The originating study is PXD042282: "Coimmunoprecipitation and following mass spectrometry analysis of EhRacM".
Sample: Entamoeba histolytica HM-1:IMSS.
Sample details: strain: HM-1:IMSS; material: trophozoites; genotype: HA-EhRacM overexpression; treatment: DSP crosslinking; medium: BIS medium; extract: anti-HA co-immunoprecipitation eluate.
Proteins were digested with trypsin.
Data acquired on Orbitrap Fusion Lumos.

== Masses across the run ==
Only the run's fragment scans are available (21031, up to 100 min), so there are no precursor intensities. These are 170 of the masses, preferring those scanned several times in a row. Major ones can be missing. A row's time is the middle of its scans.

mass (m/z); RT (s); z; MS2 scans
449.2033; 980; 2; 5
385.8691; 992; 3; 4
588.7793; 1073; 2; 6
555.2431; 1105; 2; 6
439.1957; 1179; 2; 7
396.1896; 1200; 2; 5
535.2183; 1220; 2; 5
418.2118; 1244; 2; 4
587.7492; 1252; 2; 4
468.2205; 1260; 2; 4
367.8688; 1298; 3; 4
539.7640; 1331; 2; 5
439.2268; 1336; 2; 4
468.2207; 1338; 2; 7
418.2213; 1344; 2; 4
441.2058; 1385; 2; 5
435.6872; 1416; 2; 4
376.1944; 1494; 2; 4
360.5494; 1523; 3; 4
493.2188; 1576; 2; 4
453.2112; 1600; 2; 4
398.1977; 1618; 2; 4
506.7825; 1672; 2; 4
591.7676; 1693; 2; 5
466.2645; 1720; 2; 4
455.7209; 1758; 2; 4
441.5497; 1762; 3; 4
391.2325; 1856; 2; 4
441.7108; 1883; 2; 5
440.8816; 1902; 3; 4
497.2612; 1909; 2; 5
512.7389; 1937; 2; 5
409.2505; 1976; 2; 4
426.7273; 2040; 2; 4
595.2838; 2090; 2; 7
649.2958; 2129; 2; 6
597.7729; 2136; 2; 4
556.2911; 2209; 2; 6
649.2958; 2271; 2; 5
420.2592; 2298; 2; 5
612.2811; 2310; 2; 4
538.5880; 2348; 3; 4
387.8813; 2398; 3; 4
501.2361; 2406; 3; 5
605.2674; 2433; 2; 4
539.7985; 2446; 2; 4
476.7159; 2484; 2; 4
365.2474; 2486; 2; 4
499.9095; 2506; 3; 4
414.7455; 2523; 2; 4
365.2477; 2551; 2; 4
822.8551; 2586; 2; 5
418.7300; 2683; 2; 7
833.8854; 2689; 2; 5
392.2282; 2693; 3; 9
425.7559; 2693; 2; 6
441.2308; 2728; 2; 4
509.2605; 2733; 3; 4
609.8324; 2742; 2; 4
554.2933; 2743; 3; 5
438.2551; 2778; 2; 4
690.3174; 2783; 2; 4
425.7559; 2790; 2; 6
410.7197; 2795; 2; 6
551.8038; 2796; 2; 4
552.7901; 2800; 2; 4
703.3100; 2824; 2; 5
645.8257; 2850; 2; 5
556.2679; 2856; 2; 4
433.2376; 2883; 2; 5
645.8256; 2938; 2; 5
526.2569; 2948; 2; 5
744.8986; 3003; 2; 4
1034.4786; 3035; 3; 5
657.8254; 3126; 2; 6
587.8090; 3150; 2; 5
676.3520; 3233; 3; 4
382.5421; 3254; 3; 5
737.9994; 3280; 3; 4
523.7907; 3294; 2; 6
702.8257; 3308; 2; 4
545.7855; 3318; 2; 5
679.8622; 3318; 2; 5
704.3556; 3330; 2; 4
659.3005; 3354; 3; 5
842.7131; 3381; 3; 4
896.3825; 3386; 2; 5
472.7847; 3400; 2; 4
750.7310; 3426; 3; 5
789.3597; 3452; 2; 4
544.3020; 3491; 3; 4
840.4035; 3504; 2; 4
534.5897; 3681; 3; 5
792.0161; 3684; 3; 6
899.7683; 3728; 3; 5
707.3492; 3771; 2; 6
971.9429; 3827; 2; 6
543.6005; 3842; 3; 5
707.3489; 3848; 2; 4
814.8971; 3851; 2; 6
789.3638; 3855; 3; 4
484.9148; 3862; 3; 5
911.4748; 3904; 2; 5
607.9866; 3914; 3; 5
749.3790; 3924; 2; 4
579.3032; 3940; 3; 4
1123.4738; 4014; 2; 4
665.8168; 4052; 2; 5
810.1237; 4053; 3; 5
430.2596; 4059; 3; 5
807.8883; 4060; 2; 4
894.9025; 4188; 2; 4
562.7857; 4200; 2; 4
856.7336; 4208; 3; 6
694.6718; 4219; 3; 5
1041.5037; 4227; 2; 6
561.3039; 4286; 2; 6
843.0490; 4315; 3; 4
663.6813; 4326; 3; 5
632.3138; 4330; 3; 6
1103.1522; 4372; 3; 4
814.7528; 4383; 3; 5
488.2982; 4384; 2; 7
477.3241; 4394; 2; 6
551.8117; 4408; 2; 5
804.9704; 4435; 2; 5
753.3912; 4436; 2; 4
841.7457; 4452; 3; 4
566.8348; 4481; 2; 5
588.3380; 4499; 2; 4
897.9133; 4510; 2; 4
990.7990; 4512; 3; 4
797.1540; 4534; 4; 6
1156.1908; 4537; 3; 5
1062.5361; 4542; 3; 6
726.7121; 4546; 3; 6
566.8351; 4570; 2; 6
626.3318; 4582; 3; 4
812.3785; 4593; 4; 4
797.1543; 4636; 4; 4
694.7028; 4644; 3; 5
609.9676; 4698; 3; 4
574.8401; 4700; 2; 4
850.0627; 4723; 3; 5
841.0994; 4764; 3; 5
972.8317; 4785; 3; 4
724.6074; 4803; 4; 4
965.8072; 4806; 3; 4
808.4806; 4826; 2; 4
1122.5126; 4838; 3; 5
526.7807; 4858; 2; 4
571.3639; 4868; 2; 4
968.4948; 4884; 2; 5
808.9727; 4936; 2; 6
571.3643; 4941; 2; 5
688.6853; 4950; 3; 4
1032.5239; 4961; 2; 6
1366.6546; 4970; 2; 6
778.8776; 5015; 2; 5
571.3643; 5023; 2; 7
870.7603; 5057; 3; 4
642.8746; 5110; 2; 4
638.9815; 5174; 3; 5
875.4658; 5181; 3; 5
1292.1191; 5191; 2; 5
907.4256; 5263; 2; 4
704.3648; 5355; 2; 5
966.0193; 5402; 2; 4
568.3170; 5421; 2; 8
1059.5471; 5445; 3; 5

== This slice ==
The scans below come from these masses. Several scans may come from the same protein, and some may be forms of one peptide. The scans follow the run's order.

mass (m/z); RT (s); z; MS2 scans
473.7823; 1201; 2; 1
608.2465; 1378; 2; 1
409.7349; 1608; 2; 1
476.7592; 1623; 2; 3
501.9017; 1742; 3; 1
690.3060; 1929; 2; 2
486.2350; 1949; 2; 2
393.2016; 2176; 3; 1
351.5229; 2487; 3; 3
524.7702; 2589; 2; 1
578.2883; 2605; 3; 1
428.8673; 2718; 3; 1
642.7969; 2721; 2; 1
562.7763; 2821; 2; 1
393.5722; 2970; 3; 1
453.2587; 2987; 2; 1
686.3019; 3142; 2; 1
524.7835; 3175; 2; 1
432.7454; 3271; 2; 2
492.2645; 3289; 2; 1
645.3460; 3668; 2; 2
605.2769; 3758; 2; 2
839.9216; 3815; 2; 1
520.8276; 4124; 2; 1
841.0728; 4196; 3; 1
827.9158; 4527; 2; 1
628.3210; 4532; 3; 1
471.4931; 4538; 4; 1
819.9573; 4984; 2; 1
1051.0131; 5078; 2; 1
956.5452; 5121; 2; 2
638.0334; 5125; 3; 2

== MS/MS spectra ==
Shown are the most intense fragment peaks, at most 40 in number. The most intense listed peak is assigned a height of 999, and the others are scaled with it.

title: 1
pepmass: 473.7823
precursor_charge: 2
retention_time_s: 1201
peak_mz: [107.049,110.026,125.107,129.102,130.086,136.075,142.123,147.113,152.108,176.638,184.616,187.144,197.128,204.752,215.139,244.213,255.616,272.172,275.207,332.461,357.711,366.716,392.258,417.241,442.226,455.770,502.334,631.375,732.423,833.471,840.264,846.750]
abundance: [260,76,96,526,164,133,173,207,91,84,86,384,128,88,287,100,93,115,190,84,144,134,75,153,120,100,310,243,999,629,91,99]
Matched peaks:
147.113  y1
275.207  y2
502.334  y5
631.375  y6
732.423  y7
366.716  y7^2
833.471  y8
417.241  y8^2
215.139  b2
129.102  y1-18
130.086  y1-17
357.711  y7-18^2
197.128  b2-18
187.144  a2
Top hit: LTTEGGIKK (0.99)
Source protein: Arp2/3 complex 34 kDa subunit (EHI_091250, C4M782)

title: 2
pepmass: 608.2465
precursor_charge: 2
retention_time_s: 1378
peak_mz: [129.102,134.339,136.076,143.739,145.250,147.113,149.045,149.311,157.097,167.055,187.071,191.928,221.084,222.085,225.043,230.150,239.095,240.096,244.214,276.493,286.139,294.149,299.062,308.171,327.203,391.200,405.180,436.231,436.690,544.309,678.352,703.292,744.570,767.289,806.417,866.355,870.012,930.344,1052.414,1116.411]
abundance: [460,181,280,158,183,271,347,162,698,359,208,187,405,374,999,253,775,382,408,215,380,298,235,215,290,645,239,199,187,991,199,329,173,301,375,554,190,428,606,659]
Matched peaks:
147.113  y1
294.149  y2
767.289  y6
930.344  y7
1116.411  y9
157.097  b2
286.139  b3
230.150  y2-64
405.180  y3-18
703.292  y6-64
866.355  y7-64
1052.414  y9-64
129.102  a2
136.076  imm. Y
Top hit: VGEYDNDEM(ox)K (0.99)
Source protein: Uncharacterized protein (EHI_008670, C4M0N1)

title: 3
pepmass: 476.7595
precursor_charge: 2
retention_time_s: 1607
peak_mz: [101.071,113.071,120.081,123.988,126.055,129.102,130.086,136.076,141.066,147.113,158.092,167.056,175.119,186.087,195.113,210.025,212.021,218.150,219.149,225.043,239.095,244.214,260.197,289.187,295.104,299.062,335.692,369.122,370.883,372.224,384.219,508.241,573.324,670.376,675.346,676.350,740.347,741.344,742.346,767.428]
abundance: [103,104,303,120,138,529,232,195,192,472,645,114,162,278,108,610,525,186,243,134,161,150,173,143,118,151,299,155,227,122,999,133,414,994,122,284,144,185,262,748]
Matched peaks:
147.113  y1
260.197  y2
573.324  y5
670.376  y6
335.692  y6^2
767.428  y7
384.219  y7^2
186.087  b2
129.102  y1-18
130.086  y1-17
158.092  a2
195.113  internal PP
508.241  internal PPPSE
Top hit: NAPPPSELK (0.99)
Source protein: Arp2/3 complex 34 kDa subunit (EHI_091250, C4M782)

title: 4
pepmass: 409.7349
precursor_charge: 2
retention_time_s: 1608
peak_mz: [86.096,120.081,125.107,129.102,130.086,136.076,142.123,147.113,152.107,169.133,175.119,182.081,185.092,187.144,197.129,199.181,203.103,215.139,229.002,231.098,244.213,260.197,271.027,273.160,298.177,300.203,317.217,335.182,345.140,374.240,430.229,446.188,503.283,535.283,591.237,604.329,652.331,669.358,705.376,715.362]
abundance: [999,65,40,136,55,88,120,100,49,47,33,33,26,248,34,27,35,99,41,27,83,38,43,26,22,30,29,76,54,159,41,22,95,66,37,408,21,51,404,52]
Against scan 1, this peptide measures about 128.09 Da lighter. Recurring here: that scan's b2 and y1. Moved by the same mass: scan 1's y5 to 374.240 (y4 here), y6 to 503.283 (y5 here), y7 to 604.329 (y6 here), y8 to 705.376 (y7 here).
Matched peaks:
147.113  y1
260.197  y2
317.217  y3
374.240  y4
503.283  y5
604.329  y6
705.376  y7
215.139  b2
129.102  y1-18
130.086  y1-17
197.129  b2-18
298.177  b3-18
187.144  a2
185.092  internal TT-18
203.103  internal TT
231.098  internal TE
345.140  internal TEGG
86.096  imm. L/I
Top hit: LTTEGGIK (0.99)
Source protein: Arp2/3 complex 34 kDa subunit (EHI_091250, C4M782)

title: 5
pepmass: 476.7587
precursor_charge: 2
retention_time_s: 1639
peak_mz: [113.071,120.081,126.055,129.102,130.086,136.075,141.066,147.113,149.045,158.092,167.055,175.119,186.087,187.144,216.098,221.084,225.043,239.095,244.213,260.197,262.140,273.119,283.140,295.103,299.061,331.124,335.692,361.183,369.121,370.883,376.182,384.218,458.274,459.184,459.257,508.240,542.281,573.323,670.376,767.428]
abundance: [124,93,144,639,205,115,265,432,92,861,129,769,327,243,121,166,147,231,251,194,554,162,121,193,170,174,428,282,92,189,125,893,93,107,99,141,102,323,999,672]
Same precursor as scan 3. The peaks in common include scan 3's b2, y1, y2, y5, y6, y6^2, y7 and y7^2.
Matched peaks:
147.113  y1
260.197  y2
573.323  y5
670.376  y6
335.692  y6^2
767.428  y7
384.218  y7^2
186.087  b2
283.140  b3
129.102  y1-18
130.086  y1-17
158.092  a2
508.240  internal PPPSE
Top hit: NAPPPSELK (0.99)
Source protein: Arp2/3 complex 34 kDa subunit (EHI_091250, C4M782)

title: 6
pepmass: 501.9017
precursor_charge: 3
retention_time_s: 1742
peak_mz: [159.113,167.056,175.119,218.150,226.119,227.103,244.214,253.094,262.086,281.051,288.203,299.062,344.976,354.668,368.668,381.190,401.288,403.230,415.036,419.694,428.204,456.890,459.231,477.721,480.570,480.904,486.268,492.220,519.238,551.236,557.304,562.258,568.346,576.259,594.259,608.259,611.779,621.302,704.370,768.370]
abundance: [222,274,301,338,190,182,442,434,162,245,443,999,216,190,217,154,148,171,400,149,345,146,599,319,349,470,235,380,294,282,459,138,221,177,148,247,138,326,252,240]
Matched peaks:
218.150  y2
403.230  y4
621.302  y6
768.370  y7
562.258  y10^2
253.094  b2
381.190  b3
368.668  b6^2
477.721  b8^2
551.236  b9^2
608.259  b10^2
486.268  y5-64
557.304  y6-64
704.370  y7-64
480.570  precursor-64^3
480.904  precursor-64^3 isotope
Top hit: HDKPEEFAM(ox)NAAK (0.99)
Source protein: Arp2/3 complex 34 kDa subunit (EHI_091250, C4M782)

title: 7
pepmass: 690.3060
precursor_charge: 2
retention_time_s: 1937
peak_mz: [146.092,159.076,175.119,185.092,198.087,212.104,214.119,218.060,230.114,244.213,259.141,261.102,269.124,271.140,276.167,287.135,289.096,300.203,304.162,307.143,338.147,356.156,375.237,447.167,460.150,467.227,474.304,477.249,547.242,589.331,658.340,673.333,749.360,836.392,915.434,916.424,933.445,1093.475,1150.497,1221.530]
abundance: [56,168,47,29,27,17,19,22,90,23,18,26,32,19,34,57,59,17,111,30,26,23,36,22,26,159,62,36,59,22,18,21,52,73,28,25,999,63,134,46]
Matched peaks:
175.119  y1
276.167  y2
375.237  y3
474.304  y4
589.331  y5
749.360  y6
836.392  y7
933.445  y8
467.227  y8^2
1093.475  y9
547.242  y9^2
1150.497  y10
1221.530  y11
159.076  b2
230.114  b3
287.135  b4
447.167  b5
259.141  y2-17
915.434  y8-18
916.424  y8-17
212.104  b3-18
269.124  b4-18
185.092  internal PS
218.060  internal GC(cam)
289.096  internal AGC(cam)
460.150  internal PSC(cam)D
Top hit: SAAGC(cam)PSC(cam)DVVTR (0.99)
Source protein: Arp2/3 complex 34 kDa subunit (EHI_091250, C4M782)

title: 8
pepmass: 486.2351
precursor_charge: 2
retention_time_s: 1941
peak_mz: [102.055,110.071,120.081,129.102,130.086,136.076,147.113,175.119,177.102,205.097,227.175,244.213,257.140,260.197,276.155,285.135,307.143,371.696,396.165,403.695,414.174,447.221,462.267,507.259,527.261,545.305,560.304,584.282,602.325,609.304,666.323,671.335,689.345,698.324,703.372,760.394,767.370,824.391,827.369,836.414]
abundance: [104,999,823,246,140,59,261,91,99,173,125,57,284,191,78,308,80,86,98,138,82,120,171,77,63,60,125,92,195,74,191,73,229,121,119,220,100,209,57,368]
Matched peaks:
175.119  y1
462.267  y4
609.304  y5
666.323  y6
767.370  y7
824.391  y8
205.097  b2
545.305  y5-64
602.325  y6-64
703.372  y7-64
760.394  y8-64
403.695  y8-18^2
177.102  a2
120.081  imm. F
Top hit: FGTGM(ox)SSIR (0.99)
Source protein: Aminopeptidase (EHI_008380, C4M0L4)

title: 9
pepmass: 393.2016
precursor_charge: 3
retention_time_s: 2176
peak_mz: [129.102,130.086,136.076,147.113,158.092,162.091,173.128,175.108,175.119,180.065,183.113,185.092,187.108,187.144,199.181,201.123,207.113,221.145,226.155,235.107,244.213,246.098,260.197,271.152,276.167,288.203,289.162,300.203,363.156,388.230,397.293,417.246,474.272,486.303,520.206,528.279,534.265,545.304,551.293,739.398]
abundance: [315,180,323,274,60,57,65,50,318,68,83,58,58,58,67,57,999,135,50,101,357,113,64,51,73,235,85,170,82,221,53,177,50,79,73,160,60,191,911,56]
Matched peaks:
175.119  y1
288.203  y2
417.246  y3
545.304  y4
520.206  b4
158.092  y1-17
528.279  y4-17
Top hit: M(ox)KDELQELR (0.90)

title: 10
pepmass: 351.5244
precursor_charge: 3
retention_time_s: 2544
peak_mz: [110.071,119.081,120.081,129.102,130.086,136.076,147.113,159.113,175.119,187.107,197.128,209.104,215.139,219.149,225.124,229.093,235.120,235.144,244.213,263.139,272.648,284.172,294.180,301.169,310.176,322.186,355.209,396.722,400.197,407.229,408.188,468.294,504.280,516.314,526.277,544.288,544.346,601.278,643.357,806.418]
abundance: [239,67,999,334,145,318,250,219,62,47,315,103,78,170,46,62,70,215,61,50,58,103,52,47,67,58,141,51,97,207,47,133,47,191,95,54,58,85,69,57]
Matched peaks:
147.113  y1
310.176  y2
407.229  y3
544.288  y4
272.648  y4^2
643.357  y5
322.186  y5^2
806.418  y6
129.102  y1-18
130.086  y1-17
526.277  y4-18
219.149  a2
235.120  internal HP
235.144  internal VY-28
263.139  internal VY
400.197  internal YVH
110.071  imm. H
120.081  imm. F
136.076  imm. Y
Top hit: FVYVHPYK (0.99)
Source protein: Galactose-inhibitable lectin, putative (EHI_058330, C4M5G9)

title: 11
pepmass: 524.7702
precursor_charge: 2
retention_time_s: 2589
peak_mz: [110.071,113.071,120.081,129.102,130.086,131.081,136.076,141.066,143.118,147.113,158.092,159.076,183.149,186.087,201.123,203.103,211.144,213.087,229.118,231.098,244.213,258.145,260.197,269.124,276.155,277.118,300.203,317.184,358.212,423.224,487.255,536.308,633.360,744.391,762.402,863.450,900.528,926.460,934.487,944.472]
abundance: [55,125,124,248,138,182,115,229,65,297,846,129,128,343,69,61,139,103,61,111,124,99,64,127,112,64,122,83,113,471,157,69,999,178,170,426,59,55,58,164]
Matched peaks:
147.113  y1
276.155  y2
423.224  y3
536.308  y4
633.360  y5
317.184  y5^2
762.402  y6
863.450  y7
934.487  y8
186.087  b2
129.102  y1-18
130.086  y1-17
258.145  y2-18
744.391  y6-18
269.124  b3-18
158.092  a2
183.149  internal PI-28
203.103  internal TE-28
211.144  internal PI
213.087  internal TE-18
231.098  internal TE
277.118  internal FE
358.212  internal PIF
487.255  internal EPIF
120.081  imm. F
Top hit: NATEPIFEK (0.99)
Source protein: Aminopeptidase (EHI_008380, C4M0L4)

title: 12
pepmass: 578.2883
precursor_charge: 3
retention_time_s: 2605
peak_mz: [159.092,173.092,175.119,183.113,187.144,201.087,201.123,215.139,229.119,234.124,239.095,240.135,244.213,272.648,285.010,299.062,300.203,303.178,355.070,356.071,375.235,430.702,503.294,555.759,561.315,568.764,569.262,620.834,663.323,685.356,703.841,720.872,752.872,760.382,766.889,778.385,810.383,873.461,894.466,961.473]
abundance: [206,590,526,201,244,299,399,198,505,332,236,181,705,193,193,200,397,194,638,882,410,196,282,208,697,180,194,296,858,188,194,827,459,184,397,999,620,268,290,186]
Matched peaks:
175.119  y1
303.178  y3
503.294  y5
663.323  y6
873.461  y8
752.872  y13^2
810.383  y14^2
229.119  b2
430.702  b7^2
720.872  y13-64^2
778.385  y14-64^2
201.123  a2
Top hit: IDAEM(ox)RQPIC(cam)SIAGR (0.99)
Source protein: Aminopeptidase (EHI_008380, C4M0L4)

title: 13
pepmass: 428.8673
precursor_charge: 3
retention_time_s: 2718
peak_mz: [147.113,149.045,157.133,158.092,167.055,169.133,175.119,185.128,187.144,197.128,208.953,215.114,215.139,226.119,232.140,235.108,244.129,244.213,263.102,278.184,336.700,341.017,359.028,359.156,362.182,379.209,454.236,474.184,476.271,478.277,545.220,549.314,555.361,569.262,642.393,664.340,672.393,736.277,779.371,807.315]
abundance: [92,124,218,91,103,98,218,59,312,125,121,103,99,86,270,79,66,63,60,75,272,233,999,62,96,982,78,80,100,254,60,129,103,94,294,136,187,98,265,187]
Matched peaks:
175.119  y1
232.140  y2
379.209  y3
478.277  y4
549.314  y5
664.340  y6
779.371  y7
454.236  y8^2
569.262  y10^2
263.102  b2
736.277  b6
807.315  b7
158.092  y1-17
215.114  y2-17
362.182  y3-17
235.108  a2
244.129  internal DK
359.156  internal DDK
474.184  internal DDKD
Top hit: FDDKDDAVFGR (0.99)
Source protein: Arp2/3 complex 34 kDa subunit (EHI_091250, C4M782)

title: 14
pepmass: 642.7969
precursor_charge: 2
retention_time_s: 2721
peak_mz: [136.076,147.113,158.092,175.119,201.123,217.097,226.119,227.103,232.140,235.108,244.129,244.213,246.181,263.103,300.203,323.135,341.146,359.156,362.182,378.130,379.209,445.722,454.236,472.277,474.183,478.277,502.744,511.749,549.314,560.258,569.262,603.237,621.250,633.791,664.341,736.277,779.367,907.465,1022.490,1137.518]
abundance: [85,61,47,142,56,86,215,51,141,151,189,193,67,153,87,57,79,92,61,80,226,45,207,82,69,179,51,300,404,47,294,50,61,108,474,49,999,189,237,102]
Same neutral mass as scan 13, in a different charge state and at about the same time. The peaks in common include that scan's y2, y3, y4, y5, y6, y7, y8^2 and y10^2.
Matched peaks:
175.119  y1
232.140  y2
379.209  y3
478.277  y4
549.314  y5
664.341  y6
779.367  y7
907.465  y8
454.236  y8^2
1022.490  y9
511.749  y9^2
1137.518  y10
569.262  y10^2
263.103  b2
378.130  b3
621.250  b5
736.277  b6
158.092  y1-17
362.182  y3-17
445.722  y8-17^2
502.744  y9-18^2
560.258  y10-18^2
603.237  b5-18
235.108  a2
633.791  precursor-18^2
244.129  internal DK
359.156  internal DDK
474.183  internal DDKD
Top hit: FDDKDDAVFGR (0.99)
Source protein: Arp2/3 complex 34 kDa subunit (EHI_091250, C4M782)

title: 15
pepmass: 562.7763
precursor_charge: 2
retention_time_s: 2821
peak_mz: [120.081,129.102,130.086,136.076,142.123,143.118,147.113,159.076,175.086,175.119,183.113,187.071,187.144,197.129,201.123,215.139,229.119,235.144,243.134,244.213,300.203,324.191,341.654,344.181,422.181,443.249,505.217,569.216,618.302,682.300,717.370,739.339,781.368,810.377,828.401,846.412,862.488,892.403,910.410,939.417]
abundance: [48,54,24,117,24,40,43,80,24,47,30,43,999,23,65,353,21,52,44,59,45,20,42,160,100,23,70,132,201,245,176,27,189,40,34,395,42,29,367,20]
Matched peaks:
175.119  y1
422.181  y3
569.216  y4
682.300  y5
341.654  y5^2
781.368  y6
910.410  y7
215.139  b2
344.181  b3
443.249  b4
505.217  y4-64
618.302  y5-64
717.370  y6-64
846.412  y7-64
892.403  y7-18
197.129  b2-18
187.144  a2
201.123  internal EV-28
229.119  internal EV
243.134  internal LE
Top hit: TLEVLM(ox)SC(cam)R (0.99)
Source protein: Arp2/3 complex 34 kDa subunit (EHI_091250, C4M782)

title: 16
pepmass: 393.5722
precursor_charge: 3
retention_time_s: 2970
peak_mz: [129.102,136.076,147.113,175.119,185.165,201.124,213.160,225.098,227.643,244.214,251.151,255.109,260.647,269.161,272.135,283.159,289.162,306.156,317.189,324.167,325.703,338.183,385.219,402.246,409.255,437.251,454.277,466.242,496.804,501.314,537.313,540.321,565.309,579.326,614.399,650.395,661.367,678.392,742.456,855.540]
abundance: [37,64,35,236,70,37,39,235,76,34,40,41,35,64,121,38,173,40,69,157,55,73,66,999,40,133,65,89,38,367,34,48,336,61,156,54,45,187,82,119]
Matched peaks:
175.119  y1
289.162  y2
402.246  y3
501.314  y4
614.399  y5
742.456  y6
855.540  y7
496.804  y8^2
540.321  y9^2
324.167  b3
437.251  b4
565.309  b5
283.159  b5^2
678.392  b6
272.135  y2-17
385.219  y3-17
306.156  b3-18
661.367  b6-17
409.255  a4
537.313  a5
650.395  a6
185.165  internal LV-28
213.160  internal LV
225.098  internal SH
251.151  internal HL
338.183  internal SHL
466.242  internal SHLQ
Top hit: VSHLQLVLNR (0.99)
Source protein: Arp2/3 complex 34 kDa subunit (EHI_091250, C4M782)

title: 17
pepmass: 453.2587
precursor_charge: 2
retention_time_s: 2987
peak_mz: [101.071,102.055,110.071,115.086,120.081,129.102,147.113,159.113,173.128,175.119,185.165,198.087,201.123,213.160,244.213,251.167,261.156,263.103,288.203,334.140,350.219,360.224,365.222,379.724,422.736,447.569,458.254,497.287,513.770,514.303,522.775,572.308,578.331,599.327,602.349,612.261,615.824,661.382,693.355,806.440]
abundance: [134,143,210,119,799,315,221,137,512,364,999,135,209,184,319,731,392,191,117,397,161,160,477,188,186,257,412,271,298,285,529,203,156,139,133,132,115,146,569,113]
Matched peaks:
147.113  y1
261.156  y2
360.224  y3
578.331  y5
693.355  y6
806.440  y7
213.160  b2
129.102  y1-18
185.165  a2
334.140  internal DFA
120.081  imm. F
Top hit: VIDFAVNK (0.99)
Source protein: Aminopeptidase (EHI_008380, C4M0L4)

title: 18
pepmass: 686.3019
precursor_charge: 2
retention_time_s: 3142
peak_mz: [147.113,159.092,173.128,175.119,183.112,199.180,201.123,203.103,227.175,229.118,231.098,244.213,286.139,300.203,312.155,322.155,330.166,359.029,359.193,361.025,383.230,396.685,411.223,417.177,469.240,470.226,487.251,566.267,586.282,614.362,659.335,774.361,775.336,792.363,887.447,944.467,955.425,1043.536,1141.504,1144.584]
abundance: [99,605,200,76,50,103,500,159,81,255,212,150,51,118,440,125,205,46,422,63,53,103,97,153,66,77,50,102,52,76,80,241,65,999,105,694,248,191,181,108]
Matched peaks:
175.119  y1
566.267  y4
792.363  y6
396.685  y6^2
955.425  y7
1141.504  y8
231.098  b2
417.177  b3
775.336  y6-17
203.103  a2
159.092  imm. W
Top hit: TEWYPEYNNR (0.99)
Source protein: Galactose-inhibitable lectin, putative (EHI_058330, C4M5G9)
Likely also present: DLTVGIDTAQPDK (2+, m/z 686.85): y1 147.113, b2 229.118, b3 330.166, y3 359.193, y4 487.251, y6 659.335, y7 774.361, y8 887.447, y9 944.467, y10 1043.536, y11 1144.584

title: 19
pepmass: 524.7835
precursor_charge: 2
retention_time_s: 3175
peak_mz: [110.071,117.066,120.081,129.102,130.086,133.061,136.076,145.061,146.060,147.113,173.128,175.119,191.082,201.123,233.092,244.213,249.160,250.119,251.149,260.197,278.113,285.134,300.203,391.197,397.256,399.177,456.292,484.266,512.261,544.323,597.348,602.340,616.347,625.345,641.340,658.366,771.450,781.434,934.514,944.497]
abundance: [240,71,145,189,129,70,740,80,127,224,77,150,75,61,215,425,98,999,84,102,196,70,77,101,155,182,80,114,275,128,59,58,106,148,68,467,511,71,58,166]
Matched peaks:
147.113  y1
260.197  y2
397.256  y3
544.323  y4
658.366  y5
771.450  y6
934.514  y7
278.113  b2
391.197  b3
129.102  y1-18
130.086  y1-17
641.340  y5-17
250.119  a2
251.149  internal HI
285.134  internal FH
399.177  internal NFH
512.261  internal INFH
110.071  imm. H
120.081  imm. F
136.076  imm. Y
Top hit: NYINFHIK (0.99)
Source protein: Arp2/3 complex 34 kDa subunit (EHI_091250, C4M782)

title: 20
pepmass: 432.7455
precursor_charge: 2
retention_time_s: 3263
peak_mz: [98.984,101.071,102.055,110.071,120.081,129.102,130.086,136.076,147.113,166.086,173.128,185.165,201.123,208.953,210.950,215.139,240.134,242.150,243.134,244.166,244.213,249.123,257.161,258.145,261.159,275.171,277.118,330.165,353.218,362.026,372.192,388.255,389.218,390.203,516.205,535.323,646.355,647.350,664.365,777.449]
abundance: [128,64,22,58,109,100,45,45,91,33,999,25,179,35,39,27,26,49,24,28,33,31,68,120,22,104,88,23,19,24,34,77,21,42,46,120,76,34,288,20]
Matched peaks:
147.113  y1
275.171  y2
388.255  y3
535.323  y4
664.365  y5
777.449  y6
201.123  b2
330.165  b3
129.102  y1-18
130.086  y1-17
257.161  y2-18
258.145  y2-17
646.355  y5-18
173.128  a2
215.139  internal LE-28
242.150  internal LQ
243.134  internal LE
249.123  internal EF-28
261.159  internal FL
277.118  internal EF
372.192  internal LEF-18
389.218  internal FLQ
390.203  internal LEF
101.071  imm. Q
102.055  imm. E
120.081  imm. F
Top hit: SLEFLQK (0.99)
Source protein: Arp2/3 complex 34 kDa subunit (EHI_091250, C4M782)

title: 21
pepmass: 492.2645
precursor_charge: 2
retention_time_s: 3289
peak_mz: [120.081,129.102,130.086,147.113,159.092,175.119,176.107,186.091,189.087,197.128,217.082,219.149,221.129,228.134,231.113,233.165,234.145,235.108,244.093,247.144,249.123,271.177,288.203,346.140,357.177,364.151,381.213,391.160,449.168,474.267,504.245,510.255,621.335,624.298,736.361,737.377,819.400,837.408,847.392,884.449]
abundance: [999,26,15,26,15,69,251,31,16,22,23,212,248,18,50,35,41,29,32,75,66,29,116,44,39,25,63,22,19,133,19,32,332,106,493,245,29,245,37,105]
Matched peaks:
147.113  y1
234.145  y2
381.213  y3
510.255  y4
624.298  y5
737.377  y6
884.449  y7
247.144  b2
474.267  b4
837.408  b7
129.102  y1-18
130.086  y1-17
819.400  b7-18
219.149  a2
228.134  internal IN
235.108  internal FS
244.093  internal NE
346.140  internal EFS-18
357.177  internal INE
364.151  internal EFS
391.160  internal NEF
504.245  internal FINE
120.081  imm. F
Top hit: VFINEFSK (0.99)
Source protein: Arp2/3 complex 34 kDa subunit (EHI_091250, C4M782)

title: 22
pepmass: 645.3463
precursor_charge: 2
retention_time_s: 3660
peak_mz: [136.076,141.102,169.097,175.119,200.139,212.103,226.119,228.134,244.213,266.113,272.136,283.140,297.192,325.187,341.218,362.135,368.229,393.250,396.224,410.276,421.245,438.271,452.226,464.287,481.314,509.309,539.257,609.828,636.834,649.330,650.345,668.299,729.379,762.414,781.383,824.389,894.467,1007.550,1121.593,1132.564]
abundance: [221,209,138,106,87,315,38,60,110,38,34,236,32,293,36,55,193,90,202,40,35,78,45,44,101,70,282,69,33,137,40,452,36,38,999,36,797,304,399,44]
Matched peaks:
175.119  y1
452.226  y3
539.257  y4
668.299  y5
781.383  y6
894.467  y7
1007.550  y8
1121.593  y9
609.828  y10^2
169.097  b2
283.140  b3
396.224  b4
509.309  b5
272.136  y2-17
266.113  b3-17
141.102  a2
368.229  a4
481.314  a5
636.834  precursor-17^2
200.139  internal NL-28
212.103  internal PN
228.134  internal NL
325.187  internal PNL
341.218  internal NLL
438.271  internal PNLL
136.076  imm. Y
Top hit: APNLLLESYNR (0.99)
Source protein: Arp2/3 complex 34 kDa subunit (EHI_091250, C4M782)

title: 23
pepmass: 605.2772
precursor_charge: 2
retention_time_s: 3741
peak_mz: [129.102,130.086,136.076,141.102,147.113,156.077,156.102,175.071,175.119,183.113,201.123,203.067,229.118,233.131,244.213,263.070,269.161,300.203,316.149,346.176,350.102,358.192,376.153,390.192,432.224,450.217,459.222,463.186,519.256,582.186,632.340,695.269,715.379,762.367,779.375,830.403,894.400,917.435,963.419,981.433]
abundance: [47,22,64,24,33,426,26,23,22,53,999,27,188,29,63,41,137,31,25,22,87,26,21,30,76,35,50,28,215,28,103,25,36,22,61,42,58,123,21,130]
Matched peaks:
156.077  y1
269.161  y2
432.224  y3
519.256  y4
632.340  y5
779.375  y6
390.192  y6^2
894.400  y7
981.433  y8
229.118  b2
316.149  b3
715.379  y6-64
358.192  y6-64^2
830.403  y7-64
917.435  y8-64
963.419  y8-18
201.123  a2
175.071  internal SD-28
203.067  internal SD
263.070  internal DM(ox)
350.102  internal SDM(ox)
376.153  internal DM(ox)I
463.186  internal LSDM(ox)
136.076  imm. Y
Top hit: DLSDM(ox)ISYLH (0.99)
Source protein: Aminopeptidase (EHI_008380, C4M0L4)

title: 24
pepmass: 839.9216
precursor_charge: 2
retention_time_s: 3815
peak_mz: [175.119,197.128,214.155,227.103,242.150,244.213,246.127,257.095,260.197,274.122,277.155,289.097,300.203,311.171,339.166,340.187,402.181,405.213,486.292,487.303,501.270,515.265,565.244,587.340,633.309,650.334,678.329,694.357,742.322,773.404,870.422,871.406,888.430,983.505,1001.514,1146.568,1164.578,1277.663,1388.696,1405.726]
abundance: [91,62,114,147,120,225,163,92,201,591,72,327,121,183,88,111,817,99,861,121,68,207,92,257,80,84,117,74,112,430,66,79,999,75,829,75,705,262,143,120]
Matched peaks:
260.197  y2
486.292  y4
587.340  y5
773.404  y7
888.430  y8
1001.514  y9
1164.578  y10
1277.663  y11
1405.726  y12
274.122  b2
402.181  b3
515.265  b4
678.329  b5
870.422  y8-18
871.406  y8-17
983.505  y9-18
1146.568  y10-18
1388.696  y12-17
694.357  y12-18^2
246.127  a2
650.334  a5
214.155  internal QL-28
227.103  internal PE
242.150  internal QL
277.155  internal LY
289.097  internal C(cam)Q
340.187  internal PEI
405.213  internal QLY
565.244  internal C(cam)QLY
Top hit: LC(cam)QLYLN(deam)GETPEIK (0.99)
Source protein: Aminopeptidase (EHI_008380, C4M0L4)

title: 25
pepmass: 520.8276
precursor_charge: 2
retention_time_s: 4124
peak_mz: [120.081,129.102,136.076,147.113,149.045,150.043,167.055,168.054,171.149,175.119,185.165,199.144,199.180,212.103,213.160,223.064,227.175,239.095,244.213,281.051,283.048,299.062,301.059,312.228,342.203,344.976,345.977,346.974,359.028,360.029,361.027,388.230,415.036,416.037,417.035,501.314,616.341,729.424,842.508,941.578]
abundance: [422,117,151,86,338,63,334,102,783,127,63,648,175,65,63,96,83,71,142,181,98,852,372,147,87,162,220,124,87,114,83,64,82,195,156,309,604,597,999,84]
Matched peaks:
175.119  y1
388.230  y3
501.314  y4
616.341  y5
729.424  y6
842.508  y7
941.578  y8
199.144  b2
312.228  b3
171.149  a2
185.165  internal VL-28
199.180  internal LL-28
213.160  internal VL
227.175  internal LL
342.203  internal LLD
Top hit: VVLLDIVNR (0.99)
Source protein: Pru domain-containing protein (EHI_095030, C4M4R6)

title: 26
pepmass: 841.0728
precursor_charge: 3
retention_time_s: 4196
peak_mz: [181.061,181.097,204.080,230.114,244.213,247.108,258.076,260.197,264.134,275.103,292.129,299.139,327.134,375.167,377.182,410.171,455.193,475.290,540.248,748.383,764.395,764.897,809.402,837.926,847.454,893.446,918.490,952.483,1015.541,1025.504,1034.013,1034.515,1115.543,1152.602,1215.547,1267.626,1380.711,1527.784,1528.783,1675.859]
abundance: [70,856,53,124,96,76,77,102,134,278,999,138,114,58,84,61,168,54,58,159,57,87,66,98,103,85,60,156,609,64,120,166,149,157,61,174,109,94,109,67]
Matched peaks:
260.197  y2
475.290  y4
748.383  y7
847.454  y8
918.490  y9
1015.541  y10
1152.602  y11
1267.626  y12
1380.711  y13
1527.784  y14
764.395  y14^2
837.926  y15^2
952.483  y17^2
1034.013  y18^2
1115.543  y19^2
292.129  b2
455.193  b3
893.446  y16-17^2
1025.504  y18-17^2
275.103  b2-17
264.134  a2
230.114  internal TQ
299.139  internal YY-28
327.134  internal YY
377.182  internal TQF
540.248  internal YTQF
764.897  y14^2 isotope
1034.515  y18^2 isotope
1528.783  y14 isotope
Top hit: YQYYTQFFIDHPAVGSENTIK (0.99)
Source protein: Aminopeptidase (EHI_008380, C4M0L4)

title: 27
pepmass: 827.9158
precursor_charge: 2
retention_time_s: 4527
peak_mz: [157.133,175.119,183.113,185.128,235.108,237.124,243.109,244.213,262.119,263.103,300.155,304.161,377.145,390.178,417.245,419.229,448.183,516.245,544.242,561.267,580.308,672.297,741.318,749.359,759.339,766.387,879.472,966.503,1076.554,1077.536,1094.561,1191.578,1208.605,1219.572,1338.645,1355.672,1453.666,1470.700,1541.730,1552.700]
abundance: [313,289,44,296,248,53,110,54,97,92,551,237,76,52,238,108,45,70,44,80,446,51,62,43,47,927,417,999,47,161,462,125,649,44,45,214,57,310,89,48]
Matched peaks:
175.119  y1
304.161  y2
417.245  y3
580.308  y4
766.387  y5
879.472  y6
966.503  y7
1094.561  y8
1208.605  y9
1355.672  y10
1470.700  y11
1541.730  y12
185.128  b2
300.155  b3
561.267  b5
749.359  y5-17
1076.554  y8-18
1077.536  y8-17
1191.578  y9-17
1338.645  y10-17
1453.666  y11-17
544.242  b5-17
672.297  b6-17
157.133  a2
235.108  internal DF-28
243.109  internal NQ
262.119  internal FN
263.103  internal DF
377.145  internal DFN
390.178  internal FNQ
448.183  internal ADFN
Top hit: LADFNQSIWYIER (0.99)
Source protein: Arp2/3 complex 34 kDa subunit (EHI_091250, C4M782)

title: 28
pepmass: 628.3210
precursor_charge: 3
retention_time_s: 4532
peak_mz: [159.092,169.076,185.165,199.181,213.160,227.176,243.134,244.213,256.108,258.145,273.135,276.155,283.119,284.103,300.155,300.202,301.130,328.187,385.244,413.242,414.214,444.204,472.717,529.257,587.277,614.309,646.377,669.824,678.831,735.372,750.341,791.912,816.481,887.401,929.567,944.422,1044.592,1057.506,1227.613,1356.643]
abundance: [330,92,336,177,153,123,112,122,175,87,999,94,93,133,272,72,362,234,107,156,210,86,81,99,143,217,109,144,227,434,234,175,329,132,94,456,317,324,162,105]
Matched peaks:
276.155  y2
587.277  y5
750.341  y6
887.401  y7
444.204  y7^2
944.422  y8
472.717  y8^2
1057.506  y9
529.257  y9^2
1227.613  y11
614.309  y11^2
1356.643  y12
678.831  y12^2
735.372  y13^2
791.912  y14^2
301.130  b2
414.214  b3
258.145  y2-18
669.824  y12-18^2
283.119  b2-18
284.103  b2-17
273.135  a2
199.181  internal IL-28
227.176  internal IL
243.134  internal LE
300.155  internal LEG
413.242  internal ILEG
159.092  imm. W
Top hit: NWILEGLLGHYSSHEK (0.99)
Source protein: Aminopeptidase (EHI_008380, C4M0L4)

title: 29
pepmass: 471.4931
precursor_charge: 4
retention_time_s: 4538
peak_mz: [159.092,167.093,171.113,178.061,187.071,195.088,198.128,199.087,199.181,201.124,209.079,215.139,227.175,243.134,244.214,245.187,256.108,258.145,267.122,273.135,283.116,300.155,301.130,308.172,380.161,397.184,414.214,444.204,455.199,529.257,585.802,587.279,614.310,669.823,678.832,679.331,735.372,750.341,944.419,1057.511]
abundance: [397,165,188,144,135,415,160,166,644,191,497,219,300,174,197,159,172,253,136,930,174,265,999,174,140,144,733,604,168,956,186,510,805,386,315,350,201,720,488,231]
Same neutral mass as scan 28, at another charge and at about the same time. Recurring here: that scan's y6, y7^2, y8, y9, y9^2, y11^2, y12^2 and y13^2.
Matched peaks:
587.279  y5
750.341  y6
444.204  y7^2
944.419  y8
1057.511  y9
529.257  y9^2
585.802  y10^2
614.310  y11^2
678.832  y12^2
735.372  y13^2
301.130  b2
414.214  b3
258.145  y2-18
669.823  y12-18^2
283.116  b2-18
397.184  b3-17
273.135  a2
167.093  internal GH-28
171.113  internal GL
187.071  internal EG
195.088  internal GH
199.181  internal IL-28
215.139  internal LE-28
227.175  internal IL
243.134  internal LE
300.155  internal LEG
308.172  internal LGH
159.092  imm. W
679.331  y12^2 isotope
Top hit: NWILEGLLGHYSSHEK (0.99)
Source protein: Aminopeptidase (EHI_008380, C4M0L4)

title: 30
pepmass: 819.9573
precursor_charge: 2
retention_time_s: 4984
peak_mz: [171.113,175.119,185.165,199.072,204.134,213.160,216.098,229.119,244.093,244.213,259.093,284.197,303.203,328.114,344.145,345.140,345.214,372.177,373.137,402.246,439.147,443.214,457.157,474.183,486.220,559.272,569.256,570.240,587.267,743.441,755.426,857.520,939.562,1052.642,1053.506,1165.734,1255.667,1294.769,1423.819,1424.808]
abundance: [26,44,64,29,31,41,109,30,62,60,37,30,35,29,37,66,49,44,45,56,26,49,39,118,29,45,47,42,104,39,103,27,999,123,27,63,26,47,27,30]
Matched peaks:
175.119  y1
402.246  y3
743.441  y6
939.562  y8
1052.642  y9
1165.734  y10
1294.769  y11
1423.819  y12
216.098  b2
345.140  b3
474.183  b4
587.267  b5
199.072  b2-17
328.114  b3-17
457.157  b4-17
569.256  b5-18
570.240  b5-17
559.272  a5
185.165  internal VI-28
213.160  internal VI
229.119  internal ID
244.093  internal NE
259.093  internal EE
372.177  internal EEL
373.137  internal NEE
486.220  internal NEEL
Top hit: TNEELIPVIIDNIR (0.99)
Source protein: Pru domain-containing protein (EHI_095030, C4M4R6)

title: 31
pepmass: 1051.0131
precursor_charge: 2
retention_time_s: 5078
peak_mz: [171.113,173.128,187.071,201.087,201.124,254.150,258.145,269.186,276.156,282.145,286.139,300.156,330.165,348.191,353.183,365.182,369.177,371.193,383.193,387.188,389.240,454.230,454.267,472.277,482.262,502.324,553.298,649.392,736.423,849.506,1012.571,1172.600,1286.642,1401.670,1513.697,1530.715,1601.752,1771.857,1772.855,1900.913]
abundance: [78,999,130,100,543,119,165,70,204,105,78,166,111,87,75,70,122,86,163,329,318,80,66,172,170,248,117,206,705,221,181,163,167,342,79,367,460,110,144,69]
Matched peaks:
276.156  y2
389.240  y3
502.324  y4
649.392  y5
736.423  y6
849.506  y7
1012.571  y8
1172.600  y9
1286.642  y10
1401.670  y11
1530.715  y12
1601.752  y13
1771.857  y15
1900.913  y16
201.124  b2
330.165  b3
387.188  b4
258.145  y2-18
1513.697  y12-17
369.177  b4-18
482.262  b5-18
553.298  b6-18
173.128  a2
171.113  internal GL
187.071  internal EG
201.087  internal AE
282.145  internal EGL-18
286.139  internal VEG
300.156  internal EGL
348.191  internal ISF
371.193  internal EGLA
1772.855  y15 isotope
Top hit: TVEGLAEDNC(cam)YISFLLEK (0.99)
Source protein: Arp2/3 complex 34 kDa subunit (EHI_091250, C4M782)

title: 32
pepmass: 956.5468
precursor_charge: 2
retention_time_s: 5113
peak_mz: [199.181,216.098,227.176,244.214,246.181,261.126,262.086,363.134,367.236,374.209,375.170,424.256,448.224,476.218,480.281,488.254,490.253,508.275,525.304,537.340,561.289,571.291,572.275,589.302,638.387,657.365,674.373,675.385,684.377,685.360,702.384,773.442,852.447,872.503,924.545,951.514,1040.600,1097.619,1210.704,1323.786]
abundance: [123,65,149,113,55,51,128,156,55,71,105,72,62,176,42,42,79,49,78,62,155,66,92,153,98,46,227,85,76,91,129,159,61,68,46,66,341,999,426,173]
Matched peaks:
246.181  y2
490.253  y4
561.289  y5
674.373  y6
773.442  y7
1097.619  y11
1210.704  y12
1323.786  y13
227.176  b2
589.302  b5
702.384  b6
424.256  b4-18
525.304  b5-64
571.291  b5-18
572.275  b5-17
638.387  b6-64
684.377  b6-18
685.360  b6-17
199.181  a2
924.545  precursor-64^2
216.098  internal TN
261.126  internal M(ox)L
262.086  internal NM(ox)
363.134  internal TNM(ox)
367.236  internal PAVV
374.209  internal M(ox)LI
375.170  internal NM(ox)L
476.218  internal LTNM(ox)
488.254  internal NM(ox)LI
Top hit: LLTNM(ox)LIGPAVVLADEVK (0.99)
Source protein: Arp2/3 complex 34 kDa subunit (EHI_091250, C4M782)

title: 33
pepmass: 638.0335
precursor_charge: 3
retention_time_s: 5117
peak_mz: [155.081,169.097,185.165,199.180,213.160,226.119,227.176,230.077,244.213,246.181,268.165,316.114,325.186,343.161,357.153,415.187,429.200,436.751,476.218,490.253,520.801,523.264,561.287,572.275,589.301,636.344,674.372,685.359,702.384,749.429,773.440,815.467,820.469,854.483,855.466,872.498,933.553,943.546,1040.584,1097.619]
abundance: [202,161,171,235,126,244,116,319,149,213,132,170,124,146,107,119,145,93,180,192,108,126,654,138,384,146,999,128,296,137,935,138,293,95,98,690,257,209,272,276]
The same neutral mass as scan 32, in a different charge state and at about the same time. The peaks in common include scan 32's b5, b6, y2, y4, y5, y6, y7 and y11.
Matched peaks:
246.181  y2
490.253  y4
561.287  y5
674.372  y6
773.440  y7
943.546  y9
520.801  y10^2
1097.619  y11
227.176  b2
589.301  b5
702.384  b6
815.467  b7
872.498  b8
1040.584  b10
572.275  b5-17
685.359  b6-17
854.483  b8-18
855.466  b8-17
199.180  a2
155.081  internal GP
169.097  internal PA
185.165  internal VL-28
213.160  internal VL
226.119  internal GPA
268.165  internal IGP
316.114  internal ADE
325.186  internal GPAV
429.200  internal LADE
476.218  internal LTNM(ox)
Top hit: LLTNM(ox)LIGPAVVLADEVK (0.99)
Source protein: Arp2/3 complex 34 kDa subunit (EHI_091250, C4M782)

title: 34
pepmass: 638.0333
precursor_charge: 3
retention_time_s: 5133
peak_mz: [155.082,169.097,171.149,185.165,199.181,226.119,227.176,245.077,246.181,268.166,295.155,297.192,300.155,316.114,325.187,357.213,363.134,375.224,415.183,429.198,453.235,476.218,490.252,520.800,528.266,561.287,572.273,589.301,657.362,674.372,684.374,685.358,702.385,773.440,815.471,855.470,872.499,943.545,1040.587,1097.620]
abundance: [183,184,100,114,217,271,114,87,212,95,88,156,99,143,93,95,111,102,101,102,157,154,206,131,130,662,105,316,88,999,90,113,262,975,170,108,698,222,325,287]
Same precursor as scan 33 and at about the same time. Recurring here: scan 33's y2, y4, y5, y6, y7, y9, y10^2 and y11.
Matched peaks:
246.181  y2
375.224  y3
490.252  y4
561.287  y5
674.372  y6
773.440  y7
943.545  y9
520.800  y10^2
1097.620  y11
227.176  b2
589.301  b5
702.385  b6
815.471  b7
872.499  b8
1040.587  b10
357.213  y3-18
572.273  b5-17
684.374  b6-18
685.358  b6-17
855.470  b8-17
199.181  a2
155.082  internal GP
169.097  internal PA
226.119  internal GPA
245.077  internal DE
268.166  internal IGP
300.155  internal LAD
316.114  internal ADE
325.187  internal GPAV
363.134  internal TNM(ox)
415.183  internal ADEV
429.198  internal LADE
476.218  internal LTNM(ox)
Top hit: LLTNM(ox)LIGPAVVLADEVK (0.99)
Source protein: Arp2/3 complex 34 kDa subunit (EHI_091250, C4M782)

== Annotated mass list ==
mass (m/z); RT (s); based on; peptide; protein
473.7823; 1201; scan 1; LTTEGGIKK; Arp2/3 complex 34 kDa subunit (C4M782)
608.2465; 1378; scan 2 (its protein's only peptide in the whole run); VGEYDNDEM(ox)K; Uncharacterized protein (C4M0N1) (rests on one peptide)
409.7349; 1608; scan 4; LTTEGGIK; Arp2/3 complex 34 kDa subunit (C4M782)
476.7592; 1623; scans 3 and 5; NAPPPSELK; Arp2/3 complex 34 kDa subunit (C4M782)
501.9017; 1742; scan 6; HDKPEEFAM(ox)NAAK; Arp2/3 complex 34 kDa subunit (C4M782)
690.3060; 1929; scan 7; SAAGC(cam)PSC(cam)DVVTR; Arp2/3 complex 34 kDa subunit (C4M782)
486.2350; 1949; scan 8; FGTGM(ox)SSIR; Aminopeptidase (C4M0L4)
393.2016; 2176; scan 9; M(ox)KDELQELR; -
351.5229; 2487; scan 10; FVYVHPYK; Galactose-inhibitable lectin, putative (C4M5G9)
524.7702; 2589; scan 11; NATEPIFEK; Aminopeptidase (C4M0L4)
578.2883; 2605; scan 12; IDAEM(ox)RQPIC(cam)SIAGR; Aminopeptidase (C4M0L4)
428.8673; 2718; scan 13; FDDKDDAVFGR; Arp2/3 complex 34 kDa subunit (C4M782)
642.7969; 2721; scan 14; FDDKDDAVFGR; Arp2/3 complex 34 kDa subunit (C4M782)
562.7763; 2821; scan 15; TLEVLM(ox)SC(cam)R; Arp2/3 complex 34 kDa subunit (C4M782)
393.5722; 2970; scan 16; VSHLQLVLNR; Arp2/3 complex 34 kDa subunit (C4M782)
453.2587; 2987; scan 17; VIDFAVNK; Aminopeptidase (C4M0L4)
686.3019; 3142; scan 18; TEWYPEYNNR; Galactose-inhibitable lectin, putative (C4M5G9)
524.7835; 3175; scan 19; NYINFHIK; Arp2/3 complex 34 kDa subunit (C4M782)
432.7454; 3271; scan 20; SLEFLQK; Arp2/3 complex 34 kDa subunit (C4M782)
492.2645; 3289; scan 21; VFINEFSK; Arp2/3 complex 34 kDa subunit (C4M782)
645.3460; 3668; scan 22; APNLLLESYNR; Arp2/3 complex 34 kDa subunit (C4M782)
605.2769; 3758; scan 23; DLSDM(ox)ISYLH; Aminopeptidase (C4M0L4)
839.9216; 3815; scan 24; LC(cam)QLYLN(deam)GETPEIK; Aminopeptidase (C4M0L4)
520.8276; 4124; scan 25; VVLLDIVNR; Pru domain-containing protein (C4M4R6)
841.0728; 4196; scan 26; YQYYTQFFIDHPAVGSENTIK; Aminopeptidase (C4M0L4)
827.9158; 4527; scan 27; LADFNQSIWYIER; Arp2/3 complex 34 kDa subunit (C4M782)
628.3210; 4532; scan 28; NWILEGLLGHYSSHEK; Aminopeptidase (C4M0L4)
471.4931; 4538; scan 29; NWILEGLLGHYSSHEK; Aminopeptidase (C4M0L4)
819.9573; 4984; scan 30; TNEELIPVIIDNIR; Pru domain-containing protein (C4M4R6)
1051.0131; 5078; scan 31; TVEGLAEDNC(cam)YISFLLEK; Arp2/3 complex 34 kDa subunit (C4M782)
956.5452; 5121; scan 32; LLTNM(ox)LIGPAVVLADEVK; Arp2/3 complex 34 kDa subunit (C4M782)
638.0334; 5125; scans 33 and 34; LLTNM(ox)LIGPAVVLADEVK; Arp2/3 complex 34 kDa subunit (C4M782)

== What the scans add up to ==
- Scans 1, 3, 4, 5, 6, 7, 13, 14, 15, 16, 19, 20, 21, 22, 27, 31, 32, 33 and 34: 15 peptides of Arp2/3 complex 34 kDa subunit (EHI_091250, C4M782). These scans cover residues 2-12, 22-30, 36-48, 70-76, 101-131, 167-198, 200-226, 235-251 and 265-274 of its 293 residues.
- Scans 8, 11, 12, 17, 23, 24, 26, 28 and 29: 8 peptides of Aminopeptidase (EHI_008380, C4M0L4). These scans cover residues 658-695, 714-721, 757-802 and 818-827 of its 827 residues.
- Scans 10 and 18: 2 peptides of Galactose-inhibitable lectin, putative (EHI_058330, C4M5G9). These scans cover residues 187-204 of its 271 residues.
- Scans 25 and 30: 2 peptides of Pru domain-containing protein (EHI_095030, C4M4R6). These scans cover residues 140-153 and 194-202 of its 205 residues.